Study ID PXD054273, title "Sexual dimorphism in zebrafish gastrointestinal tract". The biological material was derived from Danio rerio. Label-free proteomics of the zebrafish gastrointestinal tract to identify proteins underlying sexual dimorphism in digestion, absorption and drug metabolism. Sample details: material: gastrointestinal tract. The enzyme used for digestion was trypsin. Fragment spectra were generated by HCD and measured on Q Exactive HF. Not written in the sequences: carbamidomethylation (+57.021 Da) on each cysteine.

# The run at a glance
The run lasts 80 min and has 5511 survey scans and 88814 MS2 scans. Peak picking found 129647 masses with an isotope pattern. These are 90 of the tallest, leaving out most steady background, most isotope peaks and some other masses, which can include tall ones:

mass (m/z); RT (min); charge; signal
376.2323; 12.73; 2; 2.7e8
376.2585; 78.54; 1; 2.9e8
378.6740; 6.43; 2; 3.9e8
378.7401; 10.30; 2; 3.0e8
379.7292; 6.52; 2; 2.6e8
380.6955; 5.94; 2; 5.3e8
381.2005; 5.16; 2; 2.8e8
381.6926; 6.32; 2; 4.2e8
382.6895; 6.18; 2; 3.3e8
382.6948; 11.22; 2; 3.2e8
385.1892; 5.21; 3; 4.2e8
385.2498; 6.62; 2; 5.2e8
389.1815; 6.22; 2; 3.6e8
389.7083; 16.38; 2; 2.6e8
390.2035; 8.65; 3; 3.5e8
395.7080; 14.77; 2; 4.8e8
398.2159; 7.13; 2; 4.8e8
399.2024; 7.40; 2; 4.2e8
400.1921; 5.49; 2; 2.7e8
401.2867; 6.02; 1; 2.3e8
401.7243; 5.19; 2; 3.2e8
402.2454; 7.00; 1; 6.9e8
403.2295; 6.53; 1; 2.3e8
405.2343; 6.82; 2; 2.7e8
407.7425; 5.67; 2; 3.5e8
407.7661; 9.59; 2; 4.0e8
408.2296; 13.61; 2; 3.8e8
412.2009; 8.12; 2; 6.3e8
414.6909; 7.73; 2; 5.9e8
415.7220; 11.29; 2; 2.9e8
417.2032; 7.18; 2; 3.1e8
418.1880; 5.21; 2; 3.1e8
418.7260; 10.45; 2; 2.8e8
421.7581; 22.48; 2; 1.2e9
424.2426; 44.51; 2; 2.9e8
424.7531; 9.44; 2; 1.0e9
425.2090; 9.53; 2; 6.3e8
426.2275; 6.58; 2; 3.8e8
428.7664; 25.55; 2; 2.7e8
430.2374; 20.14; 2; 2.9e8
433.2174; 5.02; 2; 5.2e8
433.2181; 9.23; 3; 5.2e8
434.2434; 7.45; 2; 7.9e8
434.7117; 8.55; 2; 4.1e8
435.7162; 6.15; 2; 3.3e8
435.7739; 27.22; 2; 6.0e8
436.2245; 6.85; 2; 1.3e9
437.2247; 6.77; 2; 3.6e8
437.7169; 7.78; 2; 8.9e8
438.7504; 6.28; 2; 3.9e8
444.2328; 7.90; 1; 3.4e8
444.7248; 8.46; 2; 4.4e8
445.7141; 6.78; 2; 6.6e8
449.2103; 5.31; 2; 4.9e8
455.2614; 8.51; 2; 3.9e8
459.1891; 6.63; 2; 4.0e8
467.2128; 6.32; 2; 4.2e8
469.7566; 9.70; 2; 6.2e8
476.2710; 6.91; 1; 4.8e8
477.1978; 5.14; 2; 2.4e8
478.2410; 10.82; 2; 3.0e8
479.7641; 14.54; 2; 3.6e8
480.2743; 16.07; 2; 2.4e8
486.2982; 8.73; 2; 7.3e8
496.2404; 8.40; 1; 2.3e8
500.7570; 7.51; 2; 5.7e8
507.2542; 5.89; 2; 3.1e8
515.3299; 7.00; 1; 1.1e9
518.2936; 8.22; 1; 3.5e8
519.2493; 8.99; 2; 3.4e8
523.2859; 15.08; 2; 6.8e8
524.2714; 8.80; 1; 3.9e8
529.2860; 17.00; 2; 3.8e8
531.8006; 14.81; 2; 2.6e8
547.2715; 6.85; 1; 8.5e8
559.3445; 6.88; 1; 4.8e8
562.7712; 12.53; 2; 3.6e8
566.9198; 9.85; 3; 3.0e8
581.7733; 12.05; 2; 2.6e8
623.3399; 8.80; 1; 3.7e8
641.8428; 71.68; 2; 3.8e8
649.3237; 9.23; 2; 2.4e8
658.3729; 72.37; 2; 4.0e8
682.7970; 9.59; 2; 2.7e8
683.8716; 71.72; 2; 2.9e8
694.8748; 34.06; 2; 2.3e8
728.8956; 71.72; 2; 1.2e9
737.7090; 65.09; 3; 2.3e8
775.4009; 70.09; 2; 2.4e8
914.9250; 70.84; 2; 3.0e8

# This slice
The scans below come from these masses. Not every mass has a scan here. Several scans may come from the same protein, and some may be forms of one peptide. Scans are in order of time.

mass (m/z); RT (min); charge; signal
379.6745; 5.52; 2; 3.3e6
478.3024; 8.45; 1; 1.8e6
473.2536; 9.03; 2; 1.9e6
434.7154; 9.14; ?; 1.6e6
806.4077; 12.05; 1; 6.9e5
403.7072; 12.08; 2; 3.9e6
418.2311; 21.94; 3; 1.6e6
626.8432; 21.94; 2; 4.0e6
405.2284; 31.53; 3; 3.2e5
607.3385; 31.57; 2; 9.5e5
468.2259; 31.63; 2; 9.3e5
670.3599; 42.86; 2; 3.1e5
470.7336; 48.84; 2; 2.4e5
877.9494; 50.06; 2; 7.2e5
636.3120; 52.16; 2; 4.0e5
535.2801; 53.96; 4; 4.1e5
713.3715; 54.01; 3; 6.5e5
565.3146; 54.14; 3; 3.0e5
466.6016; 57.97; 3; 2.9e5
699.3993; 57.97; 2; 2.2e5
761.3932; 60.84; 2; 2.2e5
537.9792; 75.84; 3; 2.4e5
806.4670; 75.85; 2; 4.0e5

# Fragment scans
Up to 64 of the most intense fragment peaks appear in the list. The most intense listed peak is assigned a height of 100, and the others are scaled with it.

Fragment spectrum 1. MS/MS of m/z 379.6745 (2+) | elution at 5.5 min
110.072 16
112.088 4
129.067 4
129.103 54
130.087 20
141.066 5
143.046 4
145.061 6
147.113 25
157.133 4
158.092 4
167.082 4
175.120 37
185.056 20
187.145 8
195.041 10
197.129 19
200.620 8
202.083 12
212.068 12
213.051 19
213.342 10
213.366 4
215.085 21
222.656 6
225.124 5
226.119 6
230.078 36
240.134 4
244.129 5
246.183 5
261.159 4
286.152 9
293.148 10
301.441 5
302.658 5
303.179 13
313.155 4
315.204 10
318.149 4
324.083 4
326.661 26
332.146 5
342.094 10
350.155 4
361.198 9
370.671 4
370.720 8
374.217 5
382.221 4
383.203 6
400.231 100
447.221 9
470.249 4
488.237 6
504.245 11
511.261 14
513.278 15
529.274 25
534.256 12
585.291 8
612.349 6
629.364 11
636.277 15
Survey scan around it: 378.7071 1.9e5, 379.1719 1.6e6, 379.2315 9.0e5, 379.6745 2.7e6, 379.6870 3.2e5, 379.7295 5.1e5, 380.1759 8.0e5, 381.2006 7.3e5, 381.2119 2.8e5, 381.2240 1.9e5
Possible sequences:
- DGGEPQR [0.95]
From: Phenylalanine--tRNA ligase beta subunit (farsb, Q5RKM6)
Interpreted peaks: 400.231 y3, 175.120 y1, 230.078 b3, 529.274 y4, 511.261 y4-18, 303.179 y2, 202.083 a3, 212.068 b3-18, 286.152 y2-17, 383.203 y3-17, 145.061 a2, 158.092 y1-17, 112.088 immonium R-17, 313.155 y6-18(2+), 382.221 y3-18, 370.671 prec-18(2+)

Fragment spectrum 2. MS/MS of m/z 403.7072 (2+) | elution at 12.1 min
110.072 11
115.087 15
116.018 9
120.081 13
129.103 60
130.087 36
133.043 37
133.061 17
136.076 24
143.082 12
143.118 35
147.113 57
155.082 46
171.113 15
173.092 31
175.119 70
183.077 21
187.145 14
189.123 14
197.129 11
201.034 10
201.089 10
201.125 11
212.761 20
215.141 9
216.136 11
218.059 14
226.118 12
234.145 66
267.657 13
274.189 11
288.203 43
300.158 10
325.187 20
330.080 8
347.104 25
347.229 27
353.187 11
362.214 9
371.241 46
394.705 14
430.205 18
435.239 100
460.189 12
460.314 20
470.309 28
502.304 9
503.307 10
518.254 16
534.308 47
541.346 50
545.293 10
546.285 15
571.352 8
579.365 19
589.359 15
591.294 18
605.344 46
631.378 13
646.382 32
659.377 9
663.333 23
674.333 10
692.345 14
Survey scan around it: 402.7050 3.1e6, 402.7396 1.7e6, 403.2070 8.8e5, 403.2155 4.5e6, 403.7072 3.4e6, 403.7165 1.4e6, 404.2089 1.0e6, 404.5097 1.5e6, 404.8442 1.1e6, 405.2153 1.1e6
Possible sequences:
- CGELLSK [0.99]
From: 26S proteasome non-ATPase regulatory subunit 8 (psmd8, Q6IQH4)
Interpreted peaks: 234.145 y2, 129.103 y1-18, 147.113 y1, 133.043 a1, 130.087 y1-17, 646.382 y6, 347.229 y3, 347.104 b3, 460.314 y4, 589.359 y5, 218.059 b2, 394.705 prec-18(2+), 460.189 b4, 216.136 y2-18, 300.158 int GEL, 571.352 y5-18

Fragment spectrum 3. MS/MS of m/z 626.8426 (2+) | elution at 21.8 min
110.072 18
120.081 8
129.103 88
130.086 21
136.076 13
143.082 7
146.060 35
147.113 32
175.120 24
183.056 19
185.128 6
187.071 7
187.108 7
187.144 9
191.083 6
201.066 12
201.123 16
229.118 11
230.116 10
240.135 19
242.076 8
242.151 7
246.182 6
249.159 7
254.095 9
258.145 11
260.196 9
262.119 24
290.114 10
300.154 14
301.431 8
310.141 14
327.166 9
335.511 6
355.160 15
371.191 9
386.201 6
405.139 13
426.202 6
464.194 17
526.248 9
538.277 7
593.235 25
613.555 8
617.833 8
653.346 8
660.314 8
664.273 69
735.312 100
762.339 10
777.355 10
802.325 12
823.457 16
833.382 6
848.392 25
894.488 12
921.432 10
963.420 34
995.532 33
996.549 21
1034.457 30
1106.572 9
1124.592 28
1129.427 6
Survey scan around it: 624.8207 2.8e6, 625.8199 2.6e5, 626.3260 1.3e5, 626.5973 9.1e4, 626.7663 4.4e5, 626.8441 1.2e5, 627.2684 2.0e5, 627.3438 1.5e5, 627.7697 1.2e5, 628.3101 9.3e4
Possible sequences:
- KETAGLYETLK [0.99]
From: 26S proteasome non-ATPase regulatory subunit 8 (psmd8, Q6IQH4)
Interpreted peaks: 129.103 y1-18, 995.532 y9, 147.113 y1, 1124.592 y10, 130.086 y1-17, 240.135 b2-18, 823.457 y7, 136.076 immonium Y, 894.488 y8, 258.145 b2, 230.116 int TAG, 260.196 y2, 1106.572 b10, 653.346 y5, 617.833 prec-18(2+), 242.151 int AGL

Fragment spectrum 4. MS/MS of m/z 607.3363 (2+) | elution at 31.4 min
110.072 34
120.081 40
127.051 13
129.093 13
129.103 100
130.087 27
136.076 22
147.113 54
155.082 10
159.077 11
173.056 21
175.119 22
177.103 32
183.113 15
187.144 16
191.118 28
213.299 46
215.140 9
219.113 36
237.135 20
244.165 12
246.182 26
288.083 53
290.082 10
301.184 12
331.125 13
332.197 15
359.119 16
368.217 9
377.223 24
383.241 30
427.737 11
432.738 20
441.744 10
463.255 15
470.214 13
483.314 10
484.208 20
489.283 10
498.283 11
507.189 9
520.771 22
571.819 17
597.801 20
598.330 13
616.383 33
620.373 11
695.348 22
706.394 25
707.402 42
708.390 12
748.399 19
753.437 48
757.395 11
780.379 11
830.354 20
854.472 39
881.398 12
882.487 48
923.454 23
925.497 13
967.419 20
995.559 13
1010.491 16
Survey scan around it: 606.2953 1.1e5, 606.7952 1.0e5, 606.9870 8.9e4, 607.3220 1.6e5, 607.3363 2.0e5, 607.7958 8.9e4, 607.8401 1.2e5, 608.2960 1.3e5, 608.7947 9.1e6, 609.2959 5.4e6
Possible sequences:
- AFIEHTVLQR [0.99]
From: Acyl-coenzyme A oxidase (acox3, A0A8M1PGE7)
Interpreted peaks: 882.487 y7, 753.437 y6, 120.081 immonium F, 219.113 b2, 110.072 immonium H, 616.383 y5, 191.118 a2, 377.223 y6(2+), 175.119 y1, 432.738 y7-18(2+), 571.819 y9(2+), 332.197 b3, 598.330 prec-18(2+), 995.559 y8, 498.283 y8(2+), 489.283 y8-18(2+), 441.744 y7(2+), 368.217 y6-18(2+)

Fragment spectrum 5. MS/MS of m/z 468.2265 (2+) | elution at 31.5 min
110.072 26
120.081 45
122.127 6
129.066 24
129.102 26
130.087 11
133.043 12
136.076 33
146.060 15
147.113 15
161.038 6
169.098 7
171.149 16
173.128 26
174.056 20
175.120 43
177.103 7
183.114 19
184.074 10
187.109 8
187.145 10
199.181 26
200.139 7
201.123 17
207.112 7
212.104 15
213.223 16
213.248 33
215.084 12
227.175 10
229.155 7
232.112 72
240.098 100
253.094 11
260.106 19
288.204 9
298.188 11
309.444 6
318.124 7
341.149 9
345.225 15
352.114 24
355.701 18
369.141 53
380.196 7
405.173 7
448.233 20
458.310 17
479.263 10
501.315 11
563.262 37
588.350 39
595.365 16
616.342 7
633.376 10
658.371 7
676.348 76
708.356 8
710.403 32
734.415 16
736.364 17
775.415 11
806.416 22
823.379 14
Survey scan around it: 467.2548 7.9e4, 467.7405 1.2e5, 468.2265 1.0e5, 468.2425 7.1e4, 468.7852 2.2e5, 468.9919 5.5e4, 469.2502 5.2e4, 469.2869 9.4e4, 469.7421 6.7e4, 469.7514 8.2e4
Possible sequences:
- CVIDICR [0.99]
From: Eukaryotic translation initiation factor 3 subunit D (eif3d, Q6TH15)
Interpreted peaks: 676.348 y5, 232.112 a2, 175.120 y1, 563.262 y4, 448.233 y3, 260.106 b2, 133.043 a1, 775.415 y6, 318.124 y2-17
Probable co-eluting peptide: LIDHILGR (2+), giving 227.175 b2, 345.225 y3, 458.310 y4, 479.263 b4, 595.365 y5

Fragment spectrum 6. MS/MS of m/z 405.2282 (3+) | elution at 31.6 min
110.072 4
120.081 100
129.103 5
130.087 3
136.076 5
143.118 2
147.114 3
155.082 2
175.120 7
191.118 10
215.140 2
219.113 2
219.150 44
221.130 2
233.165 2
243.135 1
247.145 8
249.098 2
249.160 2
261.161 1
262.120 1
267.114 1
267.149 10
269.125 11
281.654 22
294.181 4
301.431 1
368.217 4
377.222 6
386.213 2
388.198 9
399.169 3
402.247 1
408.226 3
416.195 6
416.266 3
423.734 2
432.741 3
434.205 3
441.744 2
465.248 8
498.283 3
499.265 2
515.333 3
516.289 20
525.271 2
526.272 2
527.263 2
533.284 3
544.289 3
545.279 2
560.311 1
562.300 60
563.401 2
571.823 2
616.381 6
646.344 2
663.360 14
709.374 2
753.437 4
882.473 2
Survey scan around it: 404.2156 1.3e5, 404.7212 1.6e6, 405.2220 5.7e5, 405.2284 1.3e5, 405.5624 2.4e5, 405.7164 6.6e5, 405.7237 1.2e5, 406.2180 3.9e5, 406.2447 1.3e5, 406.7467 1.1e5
Same neutral mass as scan 4, in a different charge state and at about the same time. Shared peaks include scan 4's y1, y5, y6, y6(2+), y7, y7(2+), y8(2+) and y9(2+).
Possible sequences:
- AFIEHTVLQR [0.98]
From: Acyl-coenzyme A oxidase (acox3, A0A8M1PGE7)
Interpreted peaks: 120.081 immonium F, 191.118 a2, 175.120 y1, 616.381 y5, 377.222 y6(2+), 368.217 y6-18(2+), 753.437 y6, 110.072 immonium H, 498.283 y8(2+), 432.741 y7-18(2+), 515.333 y4, 416.266 y3, 527.263 int FIEH, 219.113 b2, 882.473 y7, 571.823 y9(2+), 441.744 y7(2+)

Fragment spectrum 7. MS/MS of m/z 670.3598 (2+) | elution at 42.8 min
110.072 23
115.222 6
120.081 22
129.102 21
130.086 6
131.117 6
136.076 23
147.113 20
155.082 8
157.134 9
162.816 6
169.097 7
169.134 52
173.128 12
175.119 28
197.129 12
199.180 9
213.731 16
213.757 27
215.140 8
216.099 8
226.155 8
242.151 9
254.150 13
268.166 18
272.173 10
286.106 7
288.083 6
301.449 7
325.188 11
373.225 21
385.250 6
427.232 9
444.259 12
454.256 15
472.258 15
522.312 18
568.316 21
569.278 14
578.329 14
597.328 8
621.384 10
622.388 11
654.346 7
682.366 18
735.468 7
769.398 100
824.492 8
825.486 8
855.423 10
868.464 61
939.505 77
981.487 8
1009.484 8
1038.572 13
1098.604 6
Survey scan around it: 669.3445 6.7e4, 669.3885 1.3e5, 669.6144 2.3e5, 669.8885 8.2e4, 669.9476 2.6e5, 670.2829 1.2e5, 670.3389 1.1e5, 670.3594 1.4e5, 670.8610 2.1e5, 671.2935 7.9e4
Possible sequences:
- FGPVAVSIDAAHR [0.99]
From: Uncharacterized protein LOC550326 precursor (wu:fi12h07, F1R9W6)
Interpreted peaks: 769.398 y7, 939.505 y9, 868.464 y8, 169.134 int PV-28, 175.119 y1, 110.072 immonium H, 120.081 immonium F, 568.316 y11(2+), 682.366 y6, 268.166 int PVA, 454.256 y4, 472.258 b5, 569.278 y5, 254.150 int GPV, 1038.572 y10, 444.259 a5, 197.129 int PV, 325.188 int GPVA, 155.082 int GP

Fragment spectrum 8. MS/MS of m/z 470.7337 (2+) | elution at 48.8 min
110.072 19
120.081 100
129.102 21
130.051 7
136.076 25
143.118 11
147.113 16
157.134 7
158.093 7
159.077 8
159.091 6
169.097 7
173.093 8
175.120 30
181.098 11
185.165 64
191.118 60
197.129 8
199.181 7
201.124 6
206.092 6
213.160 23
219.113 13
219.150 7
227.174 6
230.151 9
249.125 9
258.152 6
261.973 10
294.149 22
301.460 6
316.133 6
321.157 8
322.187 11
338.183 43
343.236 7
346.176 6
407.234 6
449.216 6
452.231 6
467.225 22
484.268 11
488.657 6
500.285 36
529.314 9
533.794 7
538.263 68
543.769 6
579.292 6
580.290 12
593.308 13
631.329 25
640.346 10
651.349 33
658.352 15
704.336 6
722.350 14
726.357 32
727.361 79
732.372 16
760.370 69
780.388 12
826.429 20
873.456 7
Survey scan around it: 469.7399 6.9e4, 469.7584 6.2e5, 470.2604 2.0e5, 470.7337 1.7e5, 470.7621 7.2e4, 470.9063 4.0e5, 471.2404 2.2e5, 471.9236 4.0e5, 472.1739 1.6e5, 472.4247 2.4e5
Possible sequences:
- AFEWIM(+15.99)K [0.85]
From: Uncharacterized protein LOC550326 precursor (wu:fi12h07, F1R9W6)
Interpreted peaks: 120.081 immonium F, 191.118 a2, 294.149 y2, 129.102 y1-18, 147.113 y1, 658.352 y5-64, 722.350 y5, 593.308 y4, 219.113 b2, 230.151 y2-64, 529.314 y4-64, 343.236 y3-64, 407.234 y3, 704.336 y5-18, 159.091 immonium W

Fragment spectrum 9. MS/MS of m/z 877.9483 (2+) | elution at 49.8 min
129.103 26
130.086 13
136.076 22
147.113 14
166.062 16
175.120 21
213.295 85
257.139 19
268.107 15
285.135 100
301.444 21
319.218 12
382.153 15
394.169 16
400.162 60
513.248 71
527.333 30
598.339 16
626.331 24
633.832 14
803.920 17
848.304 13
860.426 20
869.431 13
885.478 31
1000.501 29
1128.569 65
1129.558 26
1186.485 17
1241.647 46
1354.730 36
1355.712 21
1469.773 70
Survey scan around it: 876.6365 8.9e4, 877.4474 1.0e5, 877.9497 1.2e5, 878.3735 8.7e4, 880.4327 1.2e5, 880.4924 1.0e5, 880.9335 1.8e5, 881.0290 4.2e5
Possible sequences:
- FHDLIQDEQTPAALR via the M+1 peak [0.99]
From: Acyl-coenzyme A oxidase (acox3, A0A8M1PGE7)
Interpreted peaks: 285.135 b2, 513.248 b4, 1469.773 y13, 1128.569 y10, 400.162 b3, 1241.647 y11, 1354.730 y12, 885.478 y8, 527.333 y5, 1000.501 y9, 626.331 b5, 175.120 y1, 257.139 a2, 803.920 y14(2+), 598.339 a5, 382.153 b3-18, 869.431 b7

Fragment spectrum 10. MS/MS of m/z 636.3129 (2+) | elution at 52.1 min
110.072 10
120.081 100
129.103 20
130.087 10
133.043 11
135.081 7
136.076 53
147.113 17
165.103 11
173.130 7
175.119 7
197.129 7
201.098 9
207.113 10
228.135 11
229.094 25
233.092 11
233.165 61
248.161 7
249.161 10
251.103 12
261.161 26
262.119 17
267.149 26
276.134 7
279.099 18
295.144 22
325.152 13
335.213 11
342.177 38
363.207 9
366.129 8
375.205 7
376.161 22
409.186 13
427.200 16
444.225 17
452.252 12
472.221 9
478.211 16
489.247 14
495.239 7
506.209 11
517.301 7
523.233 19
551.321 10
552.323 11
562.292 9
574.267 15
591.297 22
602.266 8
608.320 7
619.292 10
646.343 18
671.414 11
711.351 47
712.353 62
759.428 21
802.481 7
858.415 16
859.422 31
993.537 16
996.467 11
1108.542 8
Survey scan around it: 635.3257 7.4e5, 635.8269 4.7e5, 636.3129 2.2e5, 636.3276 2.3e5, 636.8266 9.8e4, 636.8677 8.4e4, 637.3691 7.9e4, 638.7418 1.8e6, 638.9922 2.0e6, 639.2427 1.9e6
Possible sequences:
- YDSFIELQEK [0.99]
From: Phenylalanine--tRNA ligase beta subunit (farsb, Q5RKM6)
Interpreted peaks: 120.081 immonium F, 136.076 immonium Y, 759.428 y6, 129.103 y1-18, 279.099 b2, 646.343 y5, 147.113 y1, 993.537 y8, 251.103 a2, 996.467 b8, 130.087 y1-17, 366.129 b3, 517.301 y4

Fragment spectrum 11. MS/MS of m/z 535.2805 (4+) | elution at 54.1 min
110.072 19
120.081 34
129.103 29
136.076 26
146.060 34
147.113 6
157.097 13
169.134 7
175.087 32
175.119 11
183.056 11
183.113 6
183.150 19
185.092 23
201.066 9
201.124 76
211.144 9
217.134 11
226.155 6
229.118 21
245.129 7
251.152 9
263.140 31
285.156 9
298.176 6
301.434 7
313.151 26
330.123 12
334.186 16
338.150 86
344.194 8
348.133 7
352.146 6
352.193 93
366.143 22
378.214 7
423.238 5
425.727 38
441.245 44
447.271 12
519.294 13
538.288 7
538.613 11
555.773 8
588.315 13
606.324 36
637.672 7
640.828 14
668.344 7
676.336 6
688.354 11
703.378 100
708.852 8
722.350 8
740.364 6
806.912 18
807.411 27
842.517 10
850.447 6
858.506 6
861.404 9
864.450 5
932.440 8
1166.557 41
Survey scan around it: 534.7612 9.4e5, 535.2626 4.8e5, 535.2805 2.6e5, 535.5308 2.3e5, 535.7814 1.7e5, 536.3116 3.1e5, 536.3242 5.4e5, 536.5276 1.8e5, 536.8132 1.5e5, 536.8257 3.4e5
Possible sequences:
- DLSPLPVHIPHATDDQVQR [0.90]
From: 2-hydroxyacyl-CoA lyase 2 (ilvbl, Q6NV04)
Interpreted peaks: 201.124 a2, 1166.557 y10, 807.411 y14(2+) iso1, 229.118 b2, 110.072 immonium H, 806.912 y14(2+), 175.119 y1, 861.404 y7, 708.852 y12(2+), 932.440 y8

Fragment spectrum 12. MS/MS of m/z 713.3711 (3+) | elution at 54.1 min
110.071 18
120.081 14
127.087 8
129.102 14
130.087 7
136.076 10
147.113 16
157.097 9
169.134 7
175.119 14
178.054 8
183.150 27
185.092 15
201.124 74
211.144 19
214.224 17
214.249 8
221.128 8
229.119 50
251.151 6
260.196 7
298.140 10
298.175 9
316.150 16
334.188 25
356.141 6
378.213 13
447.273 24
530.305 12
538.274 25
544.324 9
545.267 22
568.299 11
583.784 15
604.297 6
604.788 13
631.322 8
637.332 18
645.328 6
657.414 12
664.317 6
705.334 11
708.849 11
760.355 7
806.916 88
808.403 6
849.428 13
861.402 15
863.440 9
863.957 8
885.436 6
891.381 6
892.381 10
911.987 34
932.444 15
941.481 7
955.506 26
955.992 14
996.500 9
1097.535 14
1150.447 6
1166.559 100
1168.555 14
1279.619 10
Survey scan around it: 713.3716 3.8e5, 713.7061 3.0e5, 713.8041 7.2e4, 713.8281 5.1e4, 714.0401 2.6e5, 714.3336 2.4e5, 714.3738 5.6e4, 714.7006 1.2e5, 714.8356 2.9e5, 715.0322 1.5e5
The same neutral mass as scan 11, in a different charge state and at about the same time. Recurring here: that scan's b2, y1, y7, y8, y10, y12(2+) and y14(2+).
Possible sequences:
- DLSPLPVHIPHATDDQVQR [0.99]
From: 2-hydroxyacyl-CoA lyase 2 (ilvbl, Q6NV04)
Interpreted peaks: 1166.559 y10, 806.916 y14(2+), 201.124 a2, 229.119 b2, 911.987 y16(2+), 183.150 int PL-28, 955.506 y17(2+), 334.188 int PVH, 447.273 int LPVH, 211.144 int PL, 637.332 y17(3+), 110.071 immonium H, 316.150 b3, 583.784 y10(2+), 932.444 y8, 185.092 int SP, 861.402 y7, 175.119 y1, 530.305 y4, 708.849 y12(2+), 1279.619 y11, 298.140 b3-18, 157.097 int SP-28, 298.175 int LSP, 544.324 int PLPVH, 863.440 y15(2+), 631.322 y11-18(2+), 760.355 y6, 251.151 int HI, 645.328 y5

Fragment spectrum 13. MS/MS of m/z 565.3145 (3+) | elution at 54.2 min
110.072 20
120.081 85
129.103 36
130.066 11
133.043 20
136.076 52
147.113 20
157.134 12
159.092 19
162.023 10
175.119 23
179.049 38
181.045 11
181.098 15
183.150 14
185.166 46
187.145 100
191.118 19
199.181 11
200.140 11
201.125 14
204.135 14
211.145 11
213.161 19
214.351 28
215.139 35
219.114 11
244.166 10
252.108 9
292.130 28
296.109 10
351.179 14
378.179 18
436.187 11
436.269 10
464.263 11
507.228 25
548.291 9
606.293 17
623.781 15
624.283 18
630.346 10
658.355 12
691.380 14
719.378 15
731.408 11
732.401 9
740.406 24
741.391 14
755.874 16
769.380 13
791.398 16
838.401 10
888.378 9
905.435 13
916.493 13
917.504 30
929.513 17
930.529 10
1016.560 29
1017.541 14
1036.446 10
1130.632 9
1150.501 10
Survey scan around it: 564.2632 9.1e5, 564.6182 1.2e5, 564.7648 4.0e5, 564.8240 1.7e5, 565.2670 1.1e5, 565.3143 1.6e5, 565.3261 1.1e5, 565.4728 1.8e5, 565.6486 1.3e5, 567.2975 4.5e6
Possible sequences:
- TLVGGHISPILVACEK [0.99]
From: 2-hydroxyacyl-CoA lyase 2 (ilvbl, Q6NV04)
Interpreted peaks: 187.145 a2, 129.103 y1-18, 215.139 b2, 507.228 y4, 740.406 y14(2+), 147.113 y1, 133.043 immonium C(cam), 110.072 immonium H, 606.293 y5, 929.513 y8, 719.378 y6, 351.179 int VGGH, 436.187 y3, 731.408 y14-18(2+), 130.066 y2-17(2+), 252.108 int GGH

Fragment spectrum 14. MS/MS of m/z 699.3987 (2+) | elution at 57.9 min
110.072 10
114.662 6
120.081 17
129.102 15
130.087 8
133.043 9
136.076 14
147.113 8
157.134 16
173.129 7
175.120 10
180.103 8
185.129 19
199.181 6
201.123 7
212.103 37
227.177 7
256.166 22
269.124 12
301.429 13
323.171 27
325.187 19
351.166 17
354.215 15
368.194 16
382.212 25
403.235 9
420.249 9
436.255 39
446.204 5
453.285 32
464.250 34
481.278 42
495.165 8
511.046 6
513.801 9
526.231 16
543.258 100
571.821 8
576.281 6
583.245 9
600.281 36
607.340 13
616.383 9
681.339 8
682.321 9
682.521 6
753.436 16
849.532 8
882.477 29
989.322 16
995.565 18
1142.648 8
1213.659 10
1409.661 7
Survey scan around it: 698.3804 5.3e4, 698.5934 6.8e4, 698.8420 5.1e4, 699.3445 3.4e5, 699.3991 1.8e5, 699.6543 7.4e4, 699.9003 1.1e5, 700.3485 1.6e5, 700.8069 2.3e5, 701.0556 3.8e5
Relative to scan 6, the neutral mass is about 184.12 Da heavier. Recurring here: scan 6's y1, y5, y6, y7 and y9(2+). Shifted by that mass: that scan's b2 to 403.235 (b4 here).
Possible sequences:
- AIAFIEHTVLQR [0.99]
From: Acyl-coenzyme A oxidase (acox3, A0A8M1PGE7)
Interpreted peaks: 882.477 y7, 256.166 b3, 185.129 b2, 995.565 y8, 120.081 immonium F, 157.134 a2, 753.436 y6, 607.340 y10(2+), 175.120 y1, 110.072 immonium H, 1213.659 y10, 403.235 b4, 616.383 y5, 571.821 y9(2+), 1142.648 y9

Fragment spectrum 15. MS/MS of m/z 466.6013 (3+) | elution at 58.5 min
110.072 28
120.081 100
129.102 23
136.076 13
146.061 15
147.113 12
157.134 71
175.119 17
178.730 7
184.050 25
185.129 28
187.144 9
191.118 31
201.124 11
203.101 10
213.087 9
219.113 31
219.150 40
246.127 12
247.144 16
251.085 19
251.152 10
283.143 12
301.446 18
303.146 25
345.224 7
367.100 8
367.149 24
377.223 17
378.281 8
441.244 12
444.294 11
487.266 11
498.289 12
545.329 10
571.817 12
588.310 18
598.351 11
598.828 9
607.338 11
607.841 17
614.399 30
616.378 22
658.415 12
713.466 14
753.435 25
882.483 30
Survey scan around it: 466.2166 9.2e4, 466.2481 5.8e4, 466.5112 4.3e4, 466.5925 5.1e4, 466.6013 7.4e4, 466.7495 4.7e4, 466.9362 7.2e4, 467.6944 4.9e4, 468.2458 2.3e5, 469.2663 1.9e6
The same neutral mass as scan 14, in a different charge state. The peaks in common include that scan's b2, y1, y5, y6, y7, y9(2+) and y10(2+).
Possible sequences:
- AIAFIEHTVLQR [0.99]
From: Acyl-coenzyme A oxidase (acox3, A0A8M1PGE7)
Interpreted peaks: 120.081 immonium F, 157.134 a2, 219.113 int AF, 191.118 int AF-28, 882.483 y7, 185.129 b2, 110.072 immonium H, 753.435 y6, 616.378 y5, 175.119 y1, 377.223 y6(2+), 498.289 y8(2+), 571.817 y9(2+), 201.124 int TV, 607.338 y10(2+), 598.828 y10-17(2+)

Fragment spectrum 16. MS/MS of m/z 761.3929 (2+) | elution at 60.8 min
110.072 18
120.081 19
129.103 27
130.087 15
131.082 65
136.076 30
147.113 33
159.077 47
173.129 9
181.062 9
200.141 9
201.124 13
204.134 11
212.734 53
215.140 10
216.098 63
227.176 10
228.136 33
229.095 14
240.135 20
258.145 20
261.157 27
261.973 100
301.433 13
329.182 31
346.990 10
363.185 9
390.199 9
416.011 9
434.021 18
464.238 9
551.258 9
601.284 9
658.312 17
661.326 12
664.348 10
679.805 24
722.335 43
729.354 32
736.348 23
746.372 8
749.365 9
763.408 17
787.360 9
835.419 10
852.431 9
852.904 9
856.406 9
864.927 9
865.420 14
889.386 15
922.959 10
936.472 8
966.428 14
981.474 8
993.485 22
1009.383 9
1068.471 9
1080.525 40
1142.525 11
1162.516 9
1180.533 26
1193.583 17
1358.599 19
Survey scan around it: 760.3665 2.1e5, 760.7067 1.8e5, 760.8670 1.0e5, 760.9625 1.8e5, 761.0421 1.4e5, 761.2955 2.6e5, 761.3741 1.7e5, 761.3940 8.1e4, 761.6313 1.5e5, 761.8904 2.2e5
Possible sequences:
- SQLLSGTLPSDEFK [0.99]
From: Dedicator of cytokinesis protein 2 isoform X1 (dock2, A0AC58H981)
Interpreted peaks: 216.098 b2, 722.335 y6, 1080.525 y10, 147.113 y1, 329.182 b3, 129.103 y1-18, 993.485 y9, 258.145 int LSG, 240.135 int LSG-18, 120.081 immonium F, 1193.583 y11, 130.087 y1-17, 835.419 y7, 936.472 y8

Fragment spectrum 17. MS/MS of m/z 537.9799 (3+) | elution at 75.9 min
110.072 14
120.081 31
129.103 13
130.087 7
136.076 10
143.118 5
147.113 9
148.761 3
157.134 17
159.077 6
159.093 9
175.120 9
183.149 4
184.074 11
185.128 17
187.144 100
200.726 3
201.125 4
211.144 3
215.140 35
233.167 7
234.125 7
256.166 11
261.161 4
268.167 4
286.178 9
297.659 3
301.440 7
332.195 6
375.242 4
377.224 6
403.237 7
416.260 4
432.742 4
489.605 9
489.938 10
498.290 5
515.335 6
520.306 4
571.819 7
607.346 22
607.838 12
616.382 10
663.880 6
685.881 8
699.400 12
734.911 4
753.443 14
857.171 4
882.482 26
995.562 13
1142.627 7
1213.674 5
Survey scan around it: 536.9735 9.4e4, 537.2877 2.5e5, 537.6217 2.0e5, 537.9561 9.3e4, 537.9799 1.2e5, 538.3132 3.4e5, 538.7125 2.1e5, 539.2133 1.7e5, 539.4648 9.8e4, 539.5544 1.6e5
Relative to scan 14, this peptide measures about 214.14 Da heavier. Recurring here: that scan's y5, y6, y7, y8, y9, y9(2+), y10 and y10(2+).
Possible sequences:
- TLAIAFIEHTVLQR [0.99]
From: Acyl-coenzyme A oxidase (acox3, A0A8M1PGE7)
Interpreted peaks: 187.144 a2, 215.140 b2, 120.081 immonium F, 882.482 y7, 607.346 y10(2+), 157.134 int LA-28, 185.128 int LA, 110.072 immonium H, 753.443 y6, 995.562 y8, 699.400 y12(2+), 256.166 int AIA, 616.382 y5, 175.120 y1, 286.178 b3, 1142.627 y9, 571.819 y9(2+), 403.237 int AIAF, 233.167 int FI-28, 663.880 y11(2+), 515.335 y4, 377.224 y6(2+), 1213.674 y10, 498.290 y8(2+), 201.125 int TV, 416.260 y3, 261.161 int FI, 268.167 b3-18, 432.742 y7-18(2+)

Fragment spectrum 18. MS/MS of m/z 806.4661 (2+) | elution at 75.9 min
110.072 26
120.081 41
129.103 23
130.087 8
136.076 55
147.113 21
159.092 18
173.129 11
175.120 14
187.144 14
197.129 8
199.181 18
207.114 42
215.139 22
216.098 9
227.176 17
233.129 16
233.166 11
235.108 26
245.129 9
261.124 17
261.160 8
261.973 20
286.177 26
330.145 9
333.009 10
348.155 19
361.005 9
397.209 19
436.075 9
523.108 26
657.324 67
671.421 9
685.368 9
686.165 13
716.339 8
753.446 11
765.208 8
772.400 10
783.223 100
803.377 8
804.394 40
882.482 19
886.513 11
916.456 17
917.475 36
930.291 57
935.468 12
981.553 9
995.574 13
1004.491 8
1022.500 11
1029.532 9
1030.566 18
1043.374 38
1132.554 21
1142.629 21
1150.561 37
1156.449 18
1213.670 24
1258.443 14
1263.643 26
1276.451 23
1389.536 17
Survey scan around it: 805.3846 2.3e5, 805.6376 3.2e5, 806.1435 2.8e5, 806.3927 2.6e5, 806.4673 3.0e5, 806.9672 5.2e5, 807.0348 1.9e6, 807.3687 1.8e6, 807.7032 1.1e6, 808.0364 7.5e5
Same neutral mass as scan 17, at another charge and at about the same time. The peaks in common include that scan's b2, b3, y1, y6, y7, y8, y9 and y10.
Possible sequences:
- TLAIAFIEHTVLQR [0.99]
From: Acyl-coenzyme A oxidase (acox3, A0A8M1PGE7)
Interpreted peaks: 120.081 immonium F, 110.072 immonium H, 286.177 b3, 1213.670 y10, 215.139 b2, 1142.629 y9, 882.482 y7, 187.144 a2, 175.120 y1, 995.574 y8, 753.446 y6, 197.129 b2-18

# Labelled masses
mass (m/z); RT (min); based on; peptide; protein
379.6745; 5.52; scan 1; DGGEPQR; farsb
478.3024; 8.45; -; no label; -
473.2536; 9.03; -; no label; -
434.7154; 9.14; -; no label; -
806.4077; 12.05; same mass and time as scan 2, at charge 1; CGELLSK; psmd8
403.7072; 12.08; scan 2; CGELLSK; psmd8
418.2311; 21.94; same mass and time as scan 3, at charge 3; KETAGLYETLK; psmd8
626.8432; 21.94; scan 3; KETAGLYETLK; psmd8
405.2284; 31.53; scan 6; AFIEHTVLQR; acox3
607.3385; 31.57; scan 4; AFIEHTVLQR; acox3
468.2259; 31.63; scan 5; CVIDICR; eif3d
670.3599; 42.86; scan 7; FGPVAVSIDAAHR; wu:fi12h07
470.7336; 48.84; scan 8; AFEWIM(+15.99)K; wu:fi12h07
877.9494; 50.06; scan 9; FHDLIQDEQTPAALR via the M+1 peak; acox3
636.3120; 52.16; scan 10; YDSFIELQEK; farsb
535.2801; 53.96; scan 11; DLSPLPVHIPHATDDQVQR; ilvbl
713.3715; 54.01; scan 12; DLSPLPVHIPHATDDQVQR; ilvbl
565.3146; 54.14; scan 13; TLVGGHISPILVACEK; ilvbl
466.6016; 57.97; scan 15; AIAFIEHTVLQR; acox3
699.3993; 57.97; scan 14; AIAFIEHTVLQR; acox3
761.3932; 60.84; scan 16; SQLLSGTLPSDEFK; dock2
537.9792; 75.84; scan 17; TLAIAFIEHTVLQR; acox3
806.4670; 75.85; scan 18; TLAIAFIEHTVLQR; acox3

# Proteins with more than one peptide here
- Scans 1 and 10: 2 peptides of Phenylalanine--tRNA ligase beta subunit (farsb, Q5RKM6). These scans cover residues 103-109 and 138-147 of its 590 residues.
- Scans 2 and 3: 2 peptides of 26S proteasome non-ATPase regulatory subunit 8 (psmd8, Q6IQH4). These scans cover residues 6-16 and 29-35 of its 267 residues.
- Scans 4, 6, 9, 14, 15, 17 and 18: 4 peptides of Acyl-coenzyme A oxidase (acox3, A0A8M1PGE7). These scans cover residues 565-593 of its 708 residues.
- Scans 7 and 8: 2 peptides of Uncharacterized protein LOC550326 precursor (wu:fi12h07, F1R9W6). These scans cover residues 399-405 and 457-469 of its 546 residues.
- Scans 11, 12 and 13: 2 peptides of 2-hydroxyacyl-CoA lyase 2 (ilvbl, Q6NV04). These scans cover residues 61-76 and 246-264 of its 621 residues.